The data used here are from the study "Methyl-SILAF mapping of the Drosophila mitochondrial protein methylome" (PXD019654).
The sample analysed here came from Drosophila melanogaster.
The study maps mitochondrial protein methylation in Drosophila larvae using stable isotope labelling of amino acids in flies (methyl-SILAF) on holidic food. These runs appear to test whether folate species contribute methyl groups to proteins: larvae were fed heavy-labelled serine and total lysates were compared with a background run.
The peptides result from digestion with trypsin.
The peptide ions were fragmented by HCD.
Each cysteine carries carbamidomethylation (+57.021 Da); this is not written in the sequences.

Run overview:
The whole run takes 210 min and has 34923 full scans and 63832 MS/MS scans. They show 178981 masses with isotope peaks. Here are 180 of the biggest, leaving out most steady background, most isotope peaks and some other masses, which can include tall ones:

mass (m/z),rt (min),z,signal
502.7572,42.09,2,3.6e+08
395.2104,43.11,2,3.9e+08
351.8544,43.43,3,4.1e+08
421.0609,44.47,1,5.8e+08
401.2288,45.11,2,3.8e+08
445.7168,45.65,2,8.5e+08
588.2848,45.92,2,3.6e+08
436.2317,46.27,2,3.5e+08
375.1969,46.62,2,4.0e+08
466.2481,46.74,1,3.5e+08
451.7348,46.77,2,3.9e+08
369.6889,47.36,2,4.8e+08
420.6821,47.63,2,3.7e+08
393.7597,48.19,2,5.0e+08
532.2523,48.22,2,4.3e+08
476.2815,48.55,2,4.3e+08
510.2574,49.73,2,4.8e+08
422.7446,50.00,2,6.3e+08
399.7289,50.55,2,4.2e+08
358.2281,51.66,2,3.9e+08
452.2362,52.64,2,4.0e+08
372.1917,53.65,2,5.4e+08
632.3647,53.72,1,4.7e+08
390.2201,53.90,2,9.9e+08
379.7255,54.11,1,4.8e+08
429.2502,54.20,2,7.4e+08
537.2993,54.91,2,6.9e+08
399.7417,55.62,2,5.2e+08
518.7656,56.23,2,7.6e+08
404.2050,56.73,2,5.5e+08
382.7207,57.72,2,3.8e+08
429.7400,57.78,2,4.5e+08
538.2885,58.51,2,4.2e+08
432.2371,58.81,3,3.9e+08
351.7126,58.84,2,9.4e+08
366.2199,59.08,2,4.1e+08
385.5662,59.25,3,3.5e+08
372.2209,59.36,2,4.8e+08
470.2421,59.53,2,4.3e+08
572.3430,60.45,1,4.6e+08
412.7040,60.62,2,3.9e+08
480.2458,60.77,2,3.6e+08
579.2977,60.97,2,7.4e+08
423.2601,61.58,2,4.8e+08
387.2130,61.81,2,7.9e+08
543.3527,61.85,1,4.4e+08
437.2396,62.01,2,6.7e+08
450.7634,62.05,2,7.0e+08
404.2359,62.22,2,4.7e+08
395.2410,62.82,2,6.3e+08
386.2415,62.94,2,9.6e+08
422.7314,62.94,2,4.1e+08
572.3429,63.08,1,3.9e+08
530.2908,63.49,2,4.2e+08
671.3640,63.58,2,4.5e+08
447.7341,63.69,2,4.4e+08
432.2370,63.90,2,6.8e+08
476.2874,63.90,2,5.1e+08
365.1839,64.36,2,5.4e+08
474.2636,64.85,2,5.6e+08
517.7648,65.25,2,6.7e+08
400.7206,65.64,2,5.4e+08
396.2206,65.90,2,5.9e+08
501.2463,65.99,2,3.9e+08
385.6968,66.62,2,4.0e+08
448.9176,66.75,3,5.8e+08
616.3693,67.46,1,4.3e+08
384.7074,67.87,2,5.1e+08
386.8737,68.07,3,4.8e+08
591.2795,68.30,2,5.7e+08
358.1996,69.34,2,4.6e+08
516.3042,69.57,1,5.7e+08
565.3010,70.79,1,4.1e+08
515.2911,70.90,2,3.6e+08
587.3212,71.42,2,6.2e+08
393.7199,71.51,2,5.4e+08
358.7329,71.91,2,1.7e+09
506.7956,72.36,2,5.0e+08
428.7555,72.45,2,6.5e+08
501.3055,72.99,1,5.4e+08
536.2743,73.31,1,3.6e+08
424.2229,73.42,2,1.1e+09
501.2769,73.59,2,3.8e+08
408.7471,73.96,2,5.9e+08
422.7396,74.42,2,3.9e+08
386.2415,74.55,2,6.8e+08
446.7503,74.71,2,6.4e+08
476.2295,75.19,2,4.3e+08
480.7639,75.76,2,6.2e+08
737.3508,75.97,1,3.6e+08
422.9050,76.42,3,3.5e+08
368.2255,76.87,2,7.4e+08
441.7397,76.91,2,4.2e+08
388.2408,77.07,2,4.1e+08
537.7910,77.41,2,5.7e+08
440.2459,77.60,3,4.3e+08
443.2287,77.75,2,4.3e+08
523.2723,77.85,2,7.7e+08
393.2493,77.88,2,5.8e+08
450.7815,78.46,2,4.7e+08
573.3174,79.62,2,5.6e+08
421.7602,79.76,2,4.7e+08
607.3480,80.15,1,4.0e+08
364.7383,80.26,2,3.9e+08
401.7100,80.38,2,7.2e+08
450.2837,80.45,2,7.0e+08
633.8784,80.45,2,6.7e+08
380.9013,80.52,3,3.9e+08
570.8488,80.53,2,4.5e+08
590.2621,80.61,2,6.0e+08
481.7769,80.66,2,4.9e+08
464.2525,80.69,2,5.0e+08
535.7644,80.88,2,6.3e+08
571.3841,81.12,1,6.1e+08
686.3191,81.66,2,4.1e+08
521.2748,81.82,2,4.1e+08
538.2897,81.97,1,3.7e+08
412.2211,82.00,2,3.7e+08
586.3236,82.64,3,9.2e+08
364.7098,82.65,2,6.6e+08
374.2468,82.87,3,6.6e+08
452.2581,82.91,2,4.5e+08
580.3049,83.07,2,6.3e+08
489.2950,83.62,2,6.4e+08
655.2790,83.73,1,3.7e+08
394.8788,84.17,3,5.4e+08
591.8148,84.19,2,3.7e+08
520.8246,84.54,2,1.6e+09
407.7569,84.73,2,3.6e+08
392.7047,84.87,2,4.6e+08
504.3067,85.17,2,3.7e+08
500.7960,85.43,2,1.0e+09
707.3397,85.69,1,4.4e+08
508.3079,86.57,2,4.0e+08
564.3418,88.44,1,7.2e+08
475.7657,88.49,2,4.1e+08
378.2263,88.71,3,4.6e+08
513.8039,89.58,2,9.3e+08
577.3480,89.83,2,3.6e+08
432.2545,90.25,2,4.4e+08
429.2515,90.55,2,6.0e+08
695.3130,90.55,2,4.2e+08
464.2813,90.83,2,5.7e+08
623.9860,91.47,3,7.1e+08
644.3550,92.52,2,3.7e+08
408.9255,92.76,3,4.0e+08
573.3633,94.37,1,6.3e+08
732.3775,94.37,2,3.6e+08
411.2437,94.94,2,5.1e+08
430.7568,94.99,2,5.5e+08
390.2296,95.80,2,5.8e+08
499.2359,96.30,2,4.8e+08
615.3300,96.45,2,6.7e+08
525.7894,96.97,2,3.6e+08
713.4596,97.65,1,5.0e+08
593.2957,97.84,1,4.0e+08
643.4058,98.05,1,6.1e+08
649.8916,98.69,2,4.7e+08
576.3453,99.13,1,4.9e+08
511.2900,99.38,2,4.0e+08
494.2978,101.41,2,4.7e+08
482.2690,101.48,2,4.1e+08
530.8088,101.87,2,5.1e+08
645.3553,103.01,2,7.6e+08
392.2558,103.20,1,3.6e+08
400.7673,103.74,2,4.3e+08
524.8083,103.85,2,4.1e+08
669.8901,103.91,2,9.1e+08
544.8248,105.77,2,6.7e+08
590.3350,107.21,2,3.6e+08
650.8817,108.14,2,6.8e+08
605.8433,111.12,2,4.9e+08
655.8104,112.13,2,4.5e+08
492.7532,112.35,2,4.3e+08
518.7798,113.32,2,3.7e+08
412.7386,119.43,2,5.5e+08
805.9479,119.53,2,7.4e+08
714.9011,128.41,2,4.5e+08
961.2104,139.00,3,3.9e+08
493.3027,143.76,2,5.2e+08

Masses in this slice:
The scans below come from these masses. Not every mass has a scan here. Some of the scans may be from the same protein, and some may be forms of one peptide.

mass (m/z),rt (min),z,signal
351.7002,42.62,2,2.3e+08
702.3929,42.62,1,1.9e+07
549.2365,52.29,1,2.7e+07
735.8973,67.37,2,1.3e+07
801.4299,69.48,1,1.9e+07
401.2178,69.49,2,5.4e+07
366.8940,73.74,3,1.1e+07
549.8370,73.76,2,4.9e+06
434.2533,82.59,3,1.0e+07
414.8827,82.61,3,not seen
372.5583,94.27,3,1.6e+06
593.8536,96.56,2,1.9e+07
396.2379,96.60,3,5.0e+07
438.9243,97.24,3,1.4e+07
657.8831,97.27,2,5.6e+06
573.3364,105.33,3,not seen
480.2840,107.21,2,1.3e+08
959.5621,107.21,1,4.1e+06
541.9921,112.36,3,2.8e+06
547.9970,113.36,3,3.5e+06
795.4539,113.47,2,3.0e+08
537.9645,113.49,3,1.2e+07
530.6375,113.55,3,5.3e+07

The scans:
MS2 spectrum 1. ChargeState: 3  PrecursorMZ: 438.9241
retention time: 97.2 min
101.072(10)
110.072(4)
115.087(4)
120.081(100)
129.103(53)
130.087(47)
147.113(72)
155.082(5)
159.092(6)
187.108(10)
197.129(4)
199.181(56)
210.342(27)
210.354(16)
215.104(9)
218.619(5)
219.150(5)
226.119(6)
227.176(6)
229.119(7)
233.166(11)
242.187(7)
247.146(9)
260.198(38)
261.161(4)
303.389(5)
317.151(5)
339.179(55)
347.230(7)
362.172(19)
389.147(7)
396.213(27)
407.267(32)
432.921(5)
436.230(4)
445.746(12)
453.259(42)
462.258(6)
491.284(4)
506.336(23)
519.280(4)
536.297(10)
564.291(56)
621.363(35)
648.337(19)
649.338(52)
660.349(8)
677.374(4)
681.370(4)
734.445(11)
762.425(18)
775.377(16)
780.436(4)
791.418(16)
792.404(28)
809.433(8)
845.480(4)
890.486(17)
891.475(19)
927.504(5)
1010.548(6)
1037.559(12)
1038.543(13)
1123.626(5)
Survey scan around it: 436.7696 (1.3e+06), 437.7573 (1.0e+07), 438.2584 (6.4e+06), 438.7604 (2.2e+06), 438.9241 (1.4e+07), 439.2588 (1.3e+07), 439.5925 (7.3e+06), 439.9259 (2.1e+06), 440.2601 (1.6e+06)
What it could be:
#1 QARPQLDVFLK, confident
Protein: ATP synthase subunit g (ATPsynG, Q9VKM3)
Fragment assignments: 101.072 is a1, 120.081 is imm(F), 129.103 is y1-H2O, 130.087 is y1-NH3, 147.113 is y1, 187.108 is DV-CO internal, 215.104 is DV internal, 218.619 is b4-NH3++, 219.150 is VF-CO internal, 226.119 is PQ internal, 229.119 is LD internal, 233.166 is FL-CO internal, 242.187 is y2-H2O, 247.146 is VF internal, 260.198 is y2, 261.161 is FL internal, 339.179 is b3-NH3, 362.172 is DVF internal, 396.213 is b7-H2O++, 407.267 is y3, 432.921 is prec-H2O+++, 436.230 is b4-NH3, 445.746 is b8-H2O++, 453.259 is b4, 506.336 is y4, 519.280 is b9-H2O++, 564.291 is b5-NH3, 621.363 is y5, 677.374 is b6-NH3, 734.445 is y6, 791.418 is b7-H2O, 792.404 is b7-NH3, 809.433 is b7, 845.480 is y7-NH3, 890.486 is b8-H2O, 891.475 is b8-NH3, 1037.559 is b9-H2O, 1038.543 is b9-NH3

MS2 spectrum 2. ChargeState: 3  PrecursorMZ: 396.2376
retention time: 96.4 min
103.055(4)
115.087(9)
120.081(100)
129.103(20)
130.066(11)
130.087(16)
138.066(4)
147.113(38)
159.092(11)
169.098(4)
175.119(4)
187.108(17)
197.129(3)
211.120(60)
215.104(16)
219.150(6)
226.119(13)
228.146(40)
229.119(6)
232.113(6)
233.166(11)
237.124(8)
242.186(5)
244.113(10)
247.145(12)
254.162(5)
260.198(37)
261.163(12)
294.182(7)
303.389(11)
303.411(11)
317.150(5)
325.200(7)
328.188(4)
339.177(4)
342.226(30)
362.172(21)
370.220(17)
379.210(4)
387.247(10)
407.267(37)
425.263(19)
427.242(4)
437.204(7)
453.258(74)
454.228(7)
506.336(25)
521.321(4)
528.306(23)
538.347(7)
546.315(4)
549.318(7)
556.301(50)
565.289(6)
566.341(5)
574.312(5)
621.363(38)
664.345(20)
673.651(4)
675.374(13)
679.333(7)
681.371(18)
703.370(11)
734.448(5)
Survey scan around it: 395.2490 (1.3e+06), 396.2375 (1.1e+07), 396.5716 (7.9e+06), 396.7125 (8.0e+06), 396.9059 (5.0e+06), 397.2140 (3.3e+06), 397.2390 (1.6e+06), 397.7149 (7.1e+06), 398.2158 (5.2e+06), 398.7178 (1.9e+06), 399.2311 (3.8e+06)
Compared with scan 1, this peptide measures about 128.06 Da lighter. Recurring here: that scan's y1, y2, y3, y4, y5 and y6. Moved by the same mass: scan 1's b4 to 325.200 (b3 here), b7 to 681.371 (b6 here).
What it could be:
#1 ARPQLDVFLK, confident
Protein: ATP synthase subunit g (ATPsynG, Q9VKM3)
Fragment assignments: 120.081 is imm(F), 129.103 is y1-H2O, 130.087 is y1-NH3, 147.113 is y1, 187.108 is DV-CO internal, 211.120 is b2-NH3, 215.104 is DV internal, 219.150 is VF-CO internal, 226.119 is PQ internal, 228.146 is b2, 229.119 is LD internal, 233.166 is FL-CO internal, 242.186 is y2-H2O, 247.145 is VF internal, 254.162 is RP internal, 260.198 is y2, 261.163 is FL internal, 325.200 is b3, 328.188 is LDV internal, 362.172 is DVF internal, 407.267 is y3, 425.263 is a4, 453.258 is b4, 454.228 is PQLD internal, 506.336 is y4, 538.347 is a5, 549.318 is b5-NH3, 566.341 is b5, 621.363 is y5, 664.345 is b6-NH3, 681.371 is b6, 734.448 is y6

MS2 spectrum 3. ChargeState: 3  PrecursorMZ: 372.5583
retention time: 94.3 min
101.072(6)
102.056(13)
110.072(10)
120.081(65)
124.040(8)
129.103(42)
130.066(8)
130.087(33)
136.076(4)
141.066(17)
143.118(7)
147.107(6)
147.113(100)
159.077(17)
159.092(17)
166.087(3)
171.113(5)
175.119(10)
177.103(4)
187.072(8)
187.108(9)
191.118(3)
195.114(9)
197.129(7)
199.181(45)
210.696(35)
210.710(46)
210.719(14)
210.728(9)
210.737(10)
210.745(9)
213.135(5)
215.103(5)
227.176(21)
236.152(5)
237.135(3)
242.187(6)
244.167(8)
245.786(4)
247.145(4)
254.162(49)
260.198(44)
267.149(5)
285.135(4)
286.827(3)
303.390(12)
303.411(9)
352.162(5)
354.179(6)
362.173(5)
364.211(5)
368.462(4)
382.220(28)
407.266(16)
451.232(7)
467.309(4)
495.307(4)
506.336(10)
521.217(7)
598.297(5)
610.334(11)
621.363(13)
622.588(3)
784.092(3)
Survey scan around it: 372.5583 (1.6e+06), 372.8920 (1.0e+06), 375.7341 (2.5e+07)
Against scan 2, this peptide measures about 71.04 Da lighter. Shared peaks include scan 2's y1, y2, y3, y4 and y5. Moved by the same mass: that scan's b3 to 254.162 (b2 here), b4 to 382.220 (b3 here), b5 to 495.307 (b4 here), b6 to 610.334 (b5 here).
What it could be:
#1 RPQLDVFLK, confident
Protein: ATP synthase subunit g (ATPsynG, Q9VKM3)
Fragment assignments: 101.072 is imm(Q), 120.081 is imm(F), 129.103 is y1-H2O, 130.087 is y1-NH3, 147.113 is y1, 187.108 is DV-CO internal, 215.103 is DV internal, 236.152 is b2-H2O, 237.135 is b2-NH3, 242.187 is y2-H2O, 247.145 is VF internal, 254.162 is b2, 260.198 is y2, 362.173 is DVF internal, 364.211 is b3-H2O, 382.220 is b3, 407.266 is y3, 467.309 is a4, 495.307 is b4, 506.336 is y4, 610.334 is b5, 621.363 is y5

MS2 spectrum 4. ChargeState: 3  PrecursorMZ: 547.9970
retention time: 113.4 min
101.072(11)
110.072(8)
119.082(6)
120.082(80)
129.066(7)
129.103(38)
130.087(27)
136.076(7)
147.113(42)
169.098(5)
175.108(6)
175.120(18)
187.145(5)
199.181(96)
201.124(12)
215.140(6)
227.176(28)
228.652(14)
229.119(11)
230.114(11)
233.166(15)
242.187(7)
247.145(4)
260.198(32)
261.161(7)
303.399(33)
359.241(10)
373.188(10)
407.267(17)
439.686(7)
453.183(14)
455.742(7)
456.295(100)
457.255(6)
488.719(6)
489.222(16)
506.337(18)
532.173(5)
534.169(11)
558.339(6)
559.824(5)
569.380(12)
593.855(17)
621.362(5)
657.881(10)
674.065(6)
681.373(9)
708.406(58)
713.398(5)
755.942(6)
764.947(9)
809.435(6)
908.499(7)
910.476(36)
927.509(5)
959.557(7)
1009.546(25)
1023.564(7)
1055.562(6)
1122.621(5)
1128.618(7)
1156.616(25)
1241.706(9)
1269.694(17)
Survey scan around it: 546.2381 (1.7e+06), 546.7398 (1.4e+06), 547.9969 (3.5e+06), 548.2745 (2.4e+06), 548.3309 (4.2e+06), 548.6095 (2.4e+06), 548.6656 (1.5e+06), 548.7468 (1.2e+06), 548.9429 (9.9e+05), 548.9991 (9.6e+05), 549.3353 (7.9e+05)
Relative to scan 1, this peptide measures about 327.22 Da heavier. Shared peaks include that scan's y1, y2, y3, y4 and y5.
What it could be:
#1 LLTQARPQLDVFLK, confident
Protein: ATP synthase subunit g (ATPsynG, Q9VKM3)
Fragment assignments: 101.072 is imm(Q), 120.082 is imm(F), 129.103 is y1-H2O, 130.087 is y1-NH3, 147.113 is y1, 187.145 is LT-CO internal, 199.181 is a2, 201.124 is LD-CO internal, 215.140 is LT internal, 227.176 is b2, 229.119 is LD internal, 230.114 is TQ internal, 233.166 is FL-CO internal, 242.187 is y2-H2O, 247.145 is VF internal, 260.198 is y2, 261.161 is FL internal, 407.267 is y3, 457.255 is TQAR internal, 506.337 is y4, 558.339 is y9++, 559.824 is b10-H2O++, 593.855 is y10++, 621.362 is y5, 657.881 is y11++, 708.406 is y12++, 755.942 is y13-H2O++, 764.947 is y13++, 959.557 is y8

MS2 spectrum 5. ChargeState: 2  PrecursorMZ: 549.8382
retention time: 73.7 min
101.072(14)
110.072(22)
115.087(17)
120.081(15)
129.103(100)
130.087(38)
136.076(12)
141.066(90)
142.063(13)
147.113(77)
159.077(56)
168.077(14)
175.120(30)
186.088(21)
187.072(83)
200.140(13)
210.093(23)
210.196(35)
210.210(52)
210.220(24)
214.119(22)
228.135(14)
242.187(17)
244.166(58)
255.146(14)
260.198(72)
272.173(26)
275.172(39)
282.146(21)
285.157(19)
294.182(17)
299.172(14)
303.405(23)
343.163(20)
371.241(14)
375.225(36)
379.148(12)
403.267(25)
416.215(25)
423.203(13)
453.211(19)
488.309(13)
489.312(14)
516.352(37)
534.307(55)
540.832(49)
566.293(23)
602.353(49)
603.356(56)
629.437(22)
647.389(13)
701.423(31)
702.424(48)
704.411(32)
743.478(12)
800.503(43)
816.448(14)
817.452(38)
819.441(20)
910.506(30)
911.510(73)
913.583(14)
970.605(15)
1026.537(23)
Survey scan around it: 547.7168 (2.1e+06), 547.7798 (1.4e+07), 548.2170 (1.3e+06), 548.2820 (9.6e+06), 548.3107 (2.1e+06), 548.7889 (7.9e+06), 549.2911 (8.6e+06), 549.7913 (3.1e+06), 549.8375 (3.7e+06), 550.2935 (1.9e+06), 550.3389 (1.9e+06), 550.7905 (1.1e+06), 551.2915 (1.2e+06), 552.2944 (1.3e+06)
What it could be:
#1 QGLGNIIKGAK, confident
Protein: ATP synthase subunit g (ATPsynG, Q9VKM3)
Fragment assignments: 101.072 is a1, 129.103 is y1-H2O, 130.087 is y1-NH3, 147.113 is y1, 168.077 is b2-H2O, 186.088 is b2, 200.140 is y2-H2O, 228.135 is GLG internal, 275.172 is y3, 282.146 is b3-NH3, 285.157 is LGN internal, 299.172 is b3, 403.267 is y4, 453.211 is b5-NH3, 516.352 is y5, 540.832 is prec-H2O++, 566.293 is b6-NH3, 629.437 is y6, 743.478 is y7, 800.503 is y8, 913.583 is y9, 970.605 is y10

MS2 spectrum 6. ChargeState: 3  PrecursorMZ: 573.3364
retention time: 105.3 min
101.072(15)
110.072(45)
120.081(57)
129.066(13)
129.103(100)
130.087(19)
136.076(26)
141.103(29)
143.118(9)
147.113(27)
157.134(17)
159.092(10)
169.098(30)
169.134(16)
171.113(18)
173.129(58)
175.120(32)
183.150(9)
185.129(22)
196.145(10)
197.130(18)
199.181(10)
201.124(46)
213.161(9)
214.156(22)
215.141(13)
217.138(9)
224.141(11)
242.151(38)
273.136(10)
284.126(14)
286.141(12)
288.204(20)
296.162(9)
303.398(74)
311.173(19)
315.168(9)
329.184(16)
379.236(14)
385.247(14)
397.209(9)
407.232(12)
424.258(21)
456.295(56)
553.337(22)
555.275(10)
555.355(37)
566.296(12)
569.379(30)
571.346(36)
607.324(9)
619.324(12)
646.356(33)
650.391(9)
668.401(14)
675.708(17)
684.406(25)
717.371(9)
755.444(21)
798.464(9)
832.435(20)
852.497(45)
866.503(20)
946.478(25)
What it could be:
#1 KVELTPPTPADIPAIR, confident
Protein: ATP synthase subunit g (ATPsynG, Q9VKM3)
Fragment assignments: 175.120 is y1, 284.126 is PAD internal, 288.204 is y2, 296.162 is TPP internal, 397.209 is TPPT internal, 456.295 is y4, 553.337 is b5-H2O, 569.379 is y5, 571.346 is b5, 650.391 is b6-H2O, 668.401 is b6, 684.406 is y6, 755.444 is y7, 852.497 is y8, 866.503 is b8

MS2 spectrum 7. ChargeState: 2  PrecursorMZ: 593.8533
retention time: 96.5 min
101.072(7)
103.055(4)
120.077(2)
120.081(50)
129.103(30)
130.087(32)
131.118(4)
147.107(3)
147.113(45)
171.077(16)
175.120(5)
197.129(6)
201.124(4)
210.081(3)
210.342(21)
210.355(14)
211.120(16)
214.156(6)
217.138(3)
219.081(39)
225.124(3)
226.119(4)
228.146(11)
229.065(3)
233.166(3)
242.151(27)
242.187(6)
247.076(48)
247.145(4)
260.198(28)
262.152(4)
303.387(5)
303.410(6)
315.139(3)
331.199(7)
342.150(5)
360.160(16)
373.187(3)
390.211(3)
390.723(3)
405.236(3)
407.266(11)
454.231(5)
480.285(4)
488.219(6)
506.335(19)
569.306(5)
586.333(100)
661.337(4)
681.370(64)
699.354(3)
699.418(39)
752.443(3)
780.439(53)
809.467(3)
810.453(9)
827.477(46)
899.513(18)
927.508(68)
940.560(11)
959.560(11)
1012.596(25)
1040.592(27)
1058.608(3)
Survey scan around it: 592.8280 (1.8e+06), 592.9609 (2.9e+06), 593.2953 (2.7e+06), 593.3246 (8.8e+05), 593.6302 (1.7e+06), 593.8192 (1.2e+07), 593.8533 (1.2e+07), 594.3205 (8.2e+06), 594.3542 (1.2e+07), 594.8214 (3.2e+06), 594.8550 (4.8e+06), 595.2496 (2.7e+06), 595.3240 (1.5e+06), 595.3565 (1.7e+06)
Same neutral mass as scan 2, at another charge and at about the same time. The peaks in common include that scan's b2, b6, y1, y2, y3 and y4.
What it could be:
#1 ARPQLDVFLK, confident
Protein: ATP synthase subunit g (ATPsynG, Q9VKM3)
Fragment assignments: 101.072 is imm(Q), 120.081 is imm(F), 129.103 is y1-H2O, 130.087 is y1-NH3, 147.113 is y1, 211.120 is b2-NH3, 214.156 is QL-CO internal, 226.119 is PQ internal, 228.146 is b2, 242.151 is QL internal, 242.187 is y2-H2O, 247.145 is VF internal, 260.198 is y2, 390.723 is b7++, 407.266 is y3, 454.231 is PQLD internal, 480.285 is y8++, 506.335 is y4, 681.370 is b6, 752.443 is a7, 780.439 is b7, 899.513 is a8, 927.508 is b8, 959.560 is y8, 1012.596 is a9, 1040.592 is b9

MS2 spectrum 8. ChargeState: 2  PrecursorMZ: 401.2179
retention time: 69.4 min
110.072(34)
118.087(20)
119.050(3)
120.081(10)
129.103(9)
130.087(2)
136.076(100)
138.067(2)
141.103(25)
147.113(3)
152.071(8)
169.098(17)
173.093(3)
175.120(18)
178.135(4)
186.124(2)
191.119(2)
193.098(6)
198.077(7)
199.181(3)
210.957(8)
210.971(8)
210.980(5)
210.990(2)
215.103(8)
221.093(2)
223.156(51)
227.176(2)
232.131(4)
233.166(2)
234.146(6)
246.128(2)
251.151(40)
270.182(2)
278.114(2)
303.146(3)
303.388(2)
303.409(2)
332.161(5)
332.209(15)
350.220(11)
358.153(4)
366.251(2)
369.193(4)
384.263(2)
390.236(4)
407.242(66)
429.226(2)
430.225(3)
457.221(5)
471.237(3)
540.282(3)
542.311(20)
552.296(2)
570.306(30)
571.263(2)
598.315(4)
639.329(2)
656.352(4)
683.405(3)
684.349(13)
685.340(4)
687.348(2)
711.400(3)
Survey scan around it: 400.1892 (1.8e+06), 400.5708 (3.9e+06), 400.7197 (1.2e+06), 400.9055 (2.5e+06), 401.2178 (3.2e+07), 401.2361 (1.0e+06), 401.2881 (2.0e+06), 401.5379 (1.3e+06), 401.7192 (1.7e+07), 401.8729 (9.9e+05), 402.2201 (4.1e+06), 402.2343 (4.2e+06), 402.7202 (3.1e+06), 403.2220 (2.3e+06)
What it could be:
#1 HIVGYNV, fairly confident
Protein: ATP synthase subunit g (ATPsynG, Q9VKM3)
Fragment assignments: 110.072 is imm(H), 118.087 is y1, 136.076 is imm(Y), 193.098 is GY-CO internal, 215.103 is y2-NH3, 221.093 is GY internal, 223.156 is a2, 232.131 is y2, 251.151 is b2, 270.182 is IVG internal, 278.114 is YN internal, 332.209 is b3-H2O, 350.220 is b3, 407.242 is b4, 542.311 is a5, 552.296 is b5-H2O, 570.306 is b5, 656.352 is a6, 684.349 is b6
Probably mixed in: CIRPALVGVSK, charge 3, m/z 400.57; its peaks: 147.113 is y1, 234.146 is y2, 390.236 is y4, 430.225 is b3, 598.315 is b5, 711.400 is b6

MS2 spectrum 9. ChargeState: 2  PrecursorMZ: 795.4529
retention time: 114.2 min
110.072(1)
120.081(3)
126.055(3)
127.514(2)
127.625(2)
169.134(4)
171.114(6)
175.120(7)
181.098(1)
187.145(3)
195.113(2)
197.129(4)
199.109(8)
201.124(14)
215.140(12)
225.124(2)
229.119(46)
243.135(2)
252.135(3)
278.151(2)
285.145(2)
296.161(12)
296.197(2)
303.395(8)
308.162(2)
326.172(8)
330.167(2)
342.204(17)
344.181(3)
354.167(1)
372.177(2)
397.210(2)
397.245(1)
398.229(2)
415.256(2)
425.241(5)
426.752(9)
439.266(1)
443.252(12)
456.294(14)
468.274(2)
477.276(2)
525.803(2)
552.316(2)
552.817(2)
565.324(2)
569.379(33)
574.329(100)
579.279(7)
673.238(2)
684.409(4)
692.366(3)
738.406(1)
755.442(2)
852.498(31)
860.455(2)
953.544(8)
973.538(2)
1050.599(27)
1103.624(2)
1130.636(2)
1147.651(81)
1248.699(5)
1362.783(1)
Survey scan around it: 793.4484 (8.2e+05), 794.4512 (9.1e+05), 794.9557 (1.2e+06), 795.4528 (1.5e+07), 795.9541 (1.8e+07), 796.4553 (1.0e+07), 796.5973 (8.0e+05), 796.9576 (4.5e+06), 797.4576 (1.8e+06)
Compared with scan 6, the neutral mass is about 128.10 Da lighter. Recurring here: scan 6's y1, y4, y5, y6, y7 and y8. Shifted by that mass: that scan's b5 to 443.252 (b4 here), b8 to 738.406 (b7 here).
What it could be:
#1 VELTPPTPADIPAIR, confident
Protein: ATP synthase subunit g (ATPsynG, Q9VKM3)
Fragment assignments: 171.114 is TP-CO internal, 175.120 is y1, 181.098 is TP-H2O internal, 187.145 is LT-CO internal, 195.113 is PP internal, 197.129 is LT-H2O internal, 199.109 is TP internal, 201.124 is a2, 215.140 is LT internal, 225.124 is EL-H2O internal, 229.119 is b2, 243.135 is EL internal, 278.151 is TPP-H2O internal, 296.161 is TPP internal, 326.172 is DIP internal, 342.204 is b3, 344.181 is ELT internal, 397.210 is TPPT internal, 415.256 is a4, 425.241 is b4-H2O, 426.752 is y8++, 439.266 is y4-NH3, 443.252 is b4, 456.294 is y4, 468.274 is y9-H2O++, 477.276 is y9++, 525.803 is y10++, 565.324 is y11-H2O++, 569.379 is y5, 574.329 is y11++, 579.279 is PPTPAD internal, 684.409 is y6, 738.406 is b7, 755.442 is y7, 852.498 is y8, 953.544 is y9, 1050.599 is y10, 1147.651 is y11, 1248.699 is y12

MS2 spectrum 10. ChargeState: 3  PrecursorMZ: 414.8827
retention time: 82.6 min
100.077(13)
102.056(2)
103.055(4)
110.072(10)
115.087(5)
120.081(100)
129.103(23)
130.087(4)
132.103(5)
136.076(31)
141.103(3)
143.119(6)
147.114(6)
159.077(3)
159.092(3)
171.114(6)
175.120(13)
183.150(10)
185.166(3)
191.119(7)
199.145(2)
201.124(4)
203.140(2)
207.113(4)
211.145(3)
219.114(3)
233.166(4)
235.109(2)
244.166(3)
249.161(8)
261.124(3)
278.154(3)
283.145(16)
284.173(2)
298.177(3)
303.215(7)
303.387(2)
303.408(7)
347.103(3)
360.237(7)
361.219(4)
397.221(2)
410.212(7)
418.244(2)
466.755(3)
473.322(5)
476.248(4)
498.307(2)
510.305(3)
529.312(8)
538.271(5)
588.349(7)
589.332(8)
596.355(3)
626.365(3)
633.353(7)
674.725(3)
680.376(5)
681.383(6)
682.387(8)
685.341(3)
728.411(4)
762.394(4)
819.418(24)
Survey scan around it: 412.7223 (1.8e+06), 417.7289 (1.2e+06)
What it could be:
#1 FYIGECIGKR, confident
Protein: ATP synthase subunit g (ATPsynG, Q9VKM3)
Fragment assignments: 102.056 is imm(E), 120.081 is imm(F), 136.076 is imm(Y), 143.119 is IG-CO internal, 171.114 is IG internal, 175.120 is y1, 283.145 is a2, 303.215 is y2, 347.103 is GEC internal, 360.237 is y3, 410.212 is y7++, 466.755 is y8++, 473.322 is y4, 633.353 is y5, 762.394 is y6, 819.418 is y7

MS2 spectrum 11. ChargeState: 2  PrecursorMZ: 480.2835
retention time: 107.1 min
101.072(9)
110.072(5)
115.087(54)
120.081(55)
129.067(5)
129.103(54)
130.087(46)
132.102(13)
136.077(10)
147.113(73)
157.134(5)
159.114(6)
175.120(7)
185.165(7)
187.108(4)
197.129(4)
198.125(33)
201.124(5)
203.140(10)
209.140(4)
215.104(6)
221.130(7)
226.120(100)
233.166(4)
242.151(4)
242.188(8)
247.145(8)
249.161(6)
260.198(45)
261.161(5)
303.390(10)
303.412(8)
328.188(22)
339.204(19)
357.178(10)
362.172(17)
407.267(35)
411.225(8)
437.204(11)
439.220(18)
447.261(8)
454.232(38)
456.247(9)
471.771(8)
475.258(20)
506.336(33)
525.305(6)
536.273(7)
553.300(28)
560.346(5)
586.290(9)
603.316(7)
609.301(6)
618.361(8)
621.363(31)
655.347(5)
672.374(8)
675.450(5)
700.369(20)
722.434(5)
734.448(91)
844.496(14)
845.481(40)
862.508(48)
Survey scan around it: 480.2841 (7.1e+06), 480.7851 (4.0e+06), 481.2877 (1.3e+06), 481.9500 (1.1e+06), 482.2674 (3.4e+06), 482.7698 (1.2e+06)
Against scan 3, the neutral mass is about 156.10 Da lighter. Shared peaks include that scan's y1, y2, y3, y4 and y5. Moved by the same mass: that scan's b3 to 226.120 (b2 here), b4 to 339.204 (b3 here), b5 to 454.232 (b4 here).
What it could be:
#1 PQLDVFLK, confident
Protein: ATP synthase subunit g (ATPsynG, Q9VKM3)
Fragment assignments: 101.072 is imm(Q), 120.081 is imm(F), 129.103 is y1-H2O, 130.087 is y1-NH3, 147.113 is y1, 187.108 is DV-CO internal, 198.125 is a2, 215.104 is DV internal, 226.120 is b2, 233.166 is FL-CO internal, 242.151 is QL internal, 242.188 is y2-H2O, 247.145 is VF internal, 260.198 is y2, 261.161 is FL internal, 328.188 is LDV internal, 339.204 is b3, 357.178 is QLD internal, 362.172 is DVF internal, 407.267 is y3, 437.204 is b4-NH3, 454.232 is b4, 456.247 is QLDV internal, 471.771 is prec-NH3++, 475.258 is LDVF internal, 506.336 is y4, 525.305 is a5, 536.273 is b5-NH3, 553.300 is b5, 621.363 is y5, 672.374 is a6, 700.369 is b6, 734.448 is y6, 844.496 is y7-H2O, 845.481 is y7-NH3, 862.508 is y7

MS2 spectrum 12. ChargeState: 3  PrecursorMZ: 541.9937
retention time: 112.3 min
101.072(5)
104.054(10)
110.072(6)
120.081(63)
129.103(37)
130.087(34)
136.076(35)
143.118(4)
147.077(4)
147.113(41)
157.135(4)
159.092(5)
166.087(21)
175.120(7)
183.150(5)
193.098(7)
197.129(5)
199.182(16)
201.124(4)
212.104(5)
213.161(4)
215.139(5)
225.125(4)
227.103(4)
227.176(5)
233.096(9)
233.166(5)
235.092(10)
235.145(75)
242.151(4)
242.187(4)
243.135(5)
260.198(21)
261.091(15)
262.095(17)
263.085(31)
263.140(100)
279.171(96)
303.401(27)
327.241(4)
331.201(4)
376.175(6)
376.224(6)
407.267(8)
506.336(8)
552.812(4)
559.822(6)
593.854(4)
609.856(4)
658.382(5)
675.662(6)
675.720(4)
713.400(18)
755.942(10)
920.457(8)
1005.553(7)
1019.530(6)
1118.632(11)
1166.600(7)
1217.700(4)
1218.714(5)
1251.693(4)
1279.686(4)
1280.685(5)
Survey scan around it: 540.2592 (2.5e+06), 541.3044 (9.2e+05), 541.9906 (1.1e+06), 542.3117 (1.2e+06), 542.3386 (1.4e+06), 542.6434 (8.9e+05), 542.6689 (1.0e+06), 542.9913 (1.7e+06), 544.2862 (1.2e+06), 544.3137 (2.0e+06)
Relative to scan 4, the neutral mass is about 18.01 Da lighter. The peaks in common include scan 4's b2, y1, y2, y3, y4 and y10++. Shifted by that mass, divided by the ion's charge: that scan's y13++ to 755.942.
What it could be:
#1 LLT[-18.0106]QARPQLDVFLK, tentative
#2 LLTQARPQLD[-18.0106]VFLK, doubtful
These differ only in where the modification sits.
Protein: ATP synthase subunit g (ATPsynG, Q9VKM3)
Fragment assignments (best match): 101.072 is imm(Q), 120.081 is imm(F), 129.103 is y1-H2O, 130.087 is y1-NH3, 147.113 is y1, 199.182 is a2, 227.176 is b2, 242.187 is y2-H2O, 260.198 is y2, 407.267 is y3, 506.336 is y4, 559.822 is b10++, 593.854 is y10++, 755.942 is y13++, 1118.632 is b10, 1217.700 is b11, 1218.714 is b11 M+1

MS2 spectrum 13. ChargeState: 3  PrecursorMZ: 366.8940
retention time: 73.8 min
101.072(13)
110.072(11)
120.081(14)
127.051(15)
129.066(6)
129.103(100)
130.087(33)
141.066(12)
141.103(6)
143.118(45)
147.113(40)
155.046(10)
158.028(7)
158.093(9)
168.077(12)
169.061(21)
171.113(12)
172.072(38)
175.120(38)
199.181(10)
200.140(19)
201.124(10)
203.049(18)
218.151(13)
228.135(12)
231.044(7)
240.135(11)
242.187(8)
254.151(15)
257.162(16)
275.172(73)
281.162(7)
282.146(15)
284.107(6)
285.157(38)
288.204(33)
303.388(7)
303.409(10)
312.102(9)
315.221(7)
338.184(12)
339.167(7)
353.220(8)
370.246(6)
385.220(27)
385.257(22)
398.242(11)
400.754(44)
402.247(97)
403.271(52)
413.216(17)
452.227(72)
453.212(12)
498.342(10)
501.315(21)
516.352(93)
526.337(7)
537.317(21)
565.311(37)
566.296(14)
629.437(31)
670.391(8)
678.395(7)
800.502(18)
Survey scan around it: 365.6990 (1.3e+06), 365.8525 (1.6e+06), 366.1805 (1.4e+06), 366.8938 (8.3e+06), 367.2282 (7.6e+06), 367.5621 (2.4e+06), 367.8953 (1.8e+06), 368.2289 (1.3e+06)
The same neutral mass as scan 5, in a different charge state and at about the same time. The peaks in common include that scan's y1, y3, y4, y5, y6 and y8.
What it could be:
#1 QGLGNIIKGAK, confident
Protein: ATP synthase subunit g (ATPsynG, Q9VKM3)
Fragment assignments: 101.072 is a1, 129.066 is GA internal, 129.103 is y1-H2O, 130.087 is y1-NH3, 143.118 is GL-CO internal, 147.113 is y1, 158.093 is a2, 168.077 is b2-H2O, 169.061 is b2-NH3, 171.113 is GL internal, 172.072 is GN internal, 200.140 is y2-H2O, 201.124 is y2-NH3, 218.151 is y2, 228.135 is NI internal, 242.187 is IK internal, 257.162 is y3-H2O, 275.172 is y3, 281.162 is b3-H2O, 282.146 is b3-NH3, 285.157 is LGN internal, 315.221 is y6++, 338.184 is b4-H2O, 339.167 is b4-NH3, 370.246 is IKGA internal, 385.257 is y4-H2O, 398.242 is LGNI internal, 400.754 is y8++, 403.271 is y4, 452.227 is b5-H2O, 453.212 is b5-NH3, 516.352 is y5, 565.311 is b6-H2O, 566.296 is b6-NH3, 629.437 is y6, 678.395 is b7-H2O, 800.502 is y8

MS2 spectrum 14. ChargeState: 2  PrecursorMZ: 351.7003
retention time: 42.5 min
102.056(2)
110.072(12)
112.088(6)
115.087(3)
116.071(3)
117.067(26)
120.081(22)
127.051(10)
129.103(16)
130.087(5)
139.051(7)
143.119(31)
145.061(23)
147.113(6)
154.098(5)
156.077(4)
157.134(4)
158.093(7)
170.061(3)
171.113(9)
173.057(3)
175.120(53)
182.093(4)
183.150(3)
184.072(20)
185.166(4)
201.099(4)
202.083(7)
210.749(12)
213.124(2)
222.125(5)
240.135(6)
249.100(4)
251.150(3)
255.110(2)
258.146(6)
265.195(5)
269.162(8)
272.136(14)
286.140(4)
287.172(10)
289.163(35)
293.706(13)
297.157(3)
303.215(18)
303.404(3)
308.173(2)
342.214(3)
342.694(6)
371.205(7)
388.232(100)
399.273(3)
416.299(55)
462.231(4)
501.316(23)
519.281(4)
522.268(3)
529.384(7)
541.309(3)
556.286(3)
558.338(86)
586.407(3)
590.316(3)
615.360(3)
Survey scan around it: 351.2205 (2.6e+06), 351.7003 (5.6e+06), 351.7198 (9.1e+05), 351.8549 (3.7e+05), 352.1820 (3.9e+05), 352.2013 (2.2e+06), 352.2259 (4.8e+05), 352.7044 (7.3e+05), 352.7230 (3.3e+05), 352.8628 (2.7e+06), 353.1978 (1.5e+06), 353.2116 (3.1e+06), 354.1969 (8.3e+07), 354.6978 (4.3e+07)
What it could be:
#1 GSGLVNR, confident
Protein: ATP synthase subunit g (ATPsynG, Q9VKM3)
Fragment assignments: 112.088 is imm(R-NH3), 117.067 is a2, 127.051 is b2-H2O, 143.119 is GL-CO internal, 145.061 is b2, 158.093 is y1-NH3, 171.113 is GL internal, 175.120 is y1, 184.072 is b3-H2O, 202.083 is b3, 240.135 is SGL-H2O internal, 258.146 is SGL internal, 272.136 is y2-NH3, 289.163 is y2, 297.157 is b4-H2O, 342.694 is prec-H2O++, 371.205 is y3-NH3, 388.232 is y3, 501.316 is y4, 541.309 is y5-NH3, 558.338 is y5

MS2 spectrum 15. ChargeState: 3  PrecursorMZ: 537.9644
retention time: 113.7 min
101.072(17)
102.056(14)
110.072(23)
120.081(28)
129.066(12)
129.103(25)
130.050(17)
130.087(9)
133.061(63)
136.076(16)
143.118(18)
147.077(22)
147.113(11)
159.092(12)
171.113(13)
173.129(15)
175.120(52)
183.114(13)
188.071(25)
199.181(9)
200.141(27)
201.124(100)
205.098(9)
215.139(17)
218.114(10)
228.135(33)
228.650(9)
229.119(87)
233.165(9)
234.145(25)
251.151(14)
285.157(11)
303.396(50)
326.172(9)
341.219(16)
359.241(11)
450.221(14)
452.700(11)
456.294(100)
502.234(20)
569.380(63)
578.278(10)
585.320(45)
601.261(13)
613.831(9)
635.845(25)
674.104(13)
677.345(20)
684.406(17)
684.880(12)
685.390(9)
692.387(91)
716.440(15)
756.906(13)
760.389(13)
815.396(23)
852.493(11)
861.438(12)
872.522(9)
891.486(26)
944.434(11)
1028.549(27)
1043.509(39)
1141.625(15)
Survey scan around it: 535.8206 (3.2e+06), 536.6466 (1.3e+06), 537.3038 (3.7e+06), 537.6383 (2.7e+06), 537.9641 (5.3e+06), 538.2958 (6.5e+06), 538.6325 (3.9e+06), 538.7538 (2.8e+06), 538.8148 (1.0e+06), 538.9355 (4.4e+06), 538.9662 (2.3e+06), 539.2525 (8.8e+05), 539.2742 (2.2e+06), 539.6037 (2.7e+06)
What it could be: unidentified

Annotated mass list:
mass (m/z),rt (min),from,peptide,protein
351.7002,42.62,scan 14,GSGLVNR,ATPsynG
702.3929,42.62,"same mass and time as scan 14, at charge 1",GSGLVNR,ATPsynG
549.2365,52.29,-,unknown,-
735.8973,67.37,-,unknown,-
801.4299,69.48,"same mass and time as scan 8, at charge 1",HIVGYNV,ATPsynG
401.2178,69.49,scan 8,HIVGYNV,ATPsynG
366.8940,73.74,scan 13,QGLGNIIKGAK,ATPsynG
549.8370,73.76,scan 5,QGLGNIIKGAK,ATPsynG
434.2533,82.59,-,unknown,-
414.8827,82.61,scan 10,FYIGECIGKR,ATPsynG
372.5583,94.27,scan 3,RPQLDVFLK,ATPsynG
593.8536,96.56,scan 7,ARPQLDVFLK,ATPsynG
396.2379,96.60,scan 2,ARPQLDVFLK,ATPsynG
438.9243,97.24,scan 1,QARPQLDVFLK,ATPsynG
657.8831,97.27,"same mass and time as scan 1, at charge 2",QARPQLDVFLK,ATPsynG
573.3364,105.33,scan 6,KVELTPPTPADIPAIR,ATPsynG
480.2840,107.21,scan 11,PQLDVFLK,ATPsynG
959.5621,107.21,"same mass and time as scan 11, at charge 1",PQLDVFLK,ATPsynG
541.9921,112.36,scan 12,LLT[-18.0106]QARPQLDVFLK (site uncertain),ATPsynG
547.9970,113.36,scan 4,LLTQARPQLDVFLK,ATPsynG
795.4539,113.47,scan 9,VELTPPTPADIPAIR,ATPsynG
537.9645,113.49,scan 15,unknown,-
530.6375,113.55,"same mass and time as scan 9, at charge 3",VELTPPTPADIPAIR,ATPsynG

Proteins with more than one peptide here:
- Scans 1, 2, 3, 4, 5, 6, 7, 8, 9, 10, 11, 12, 13 and 14: 11 peptides of ATP synthase subunit g (ATPsynG, Q9VKM3). These scans cover residues 8-28, 31-57 and 83-99 of its 99 residues.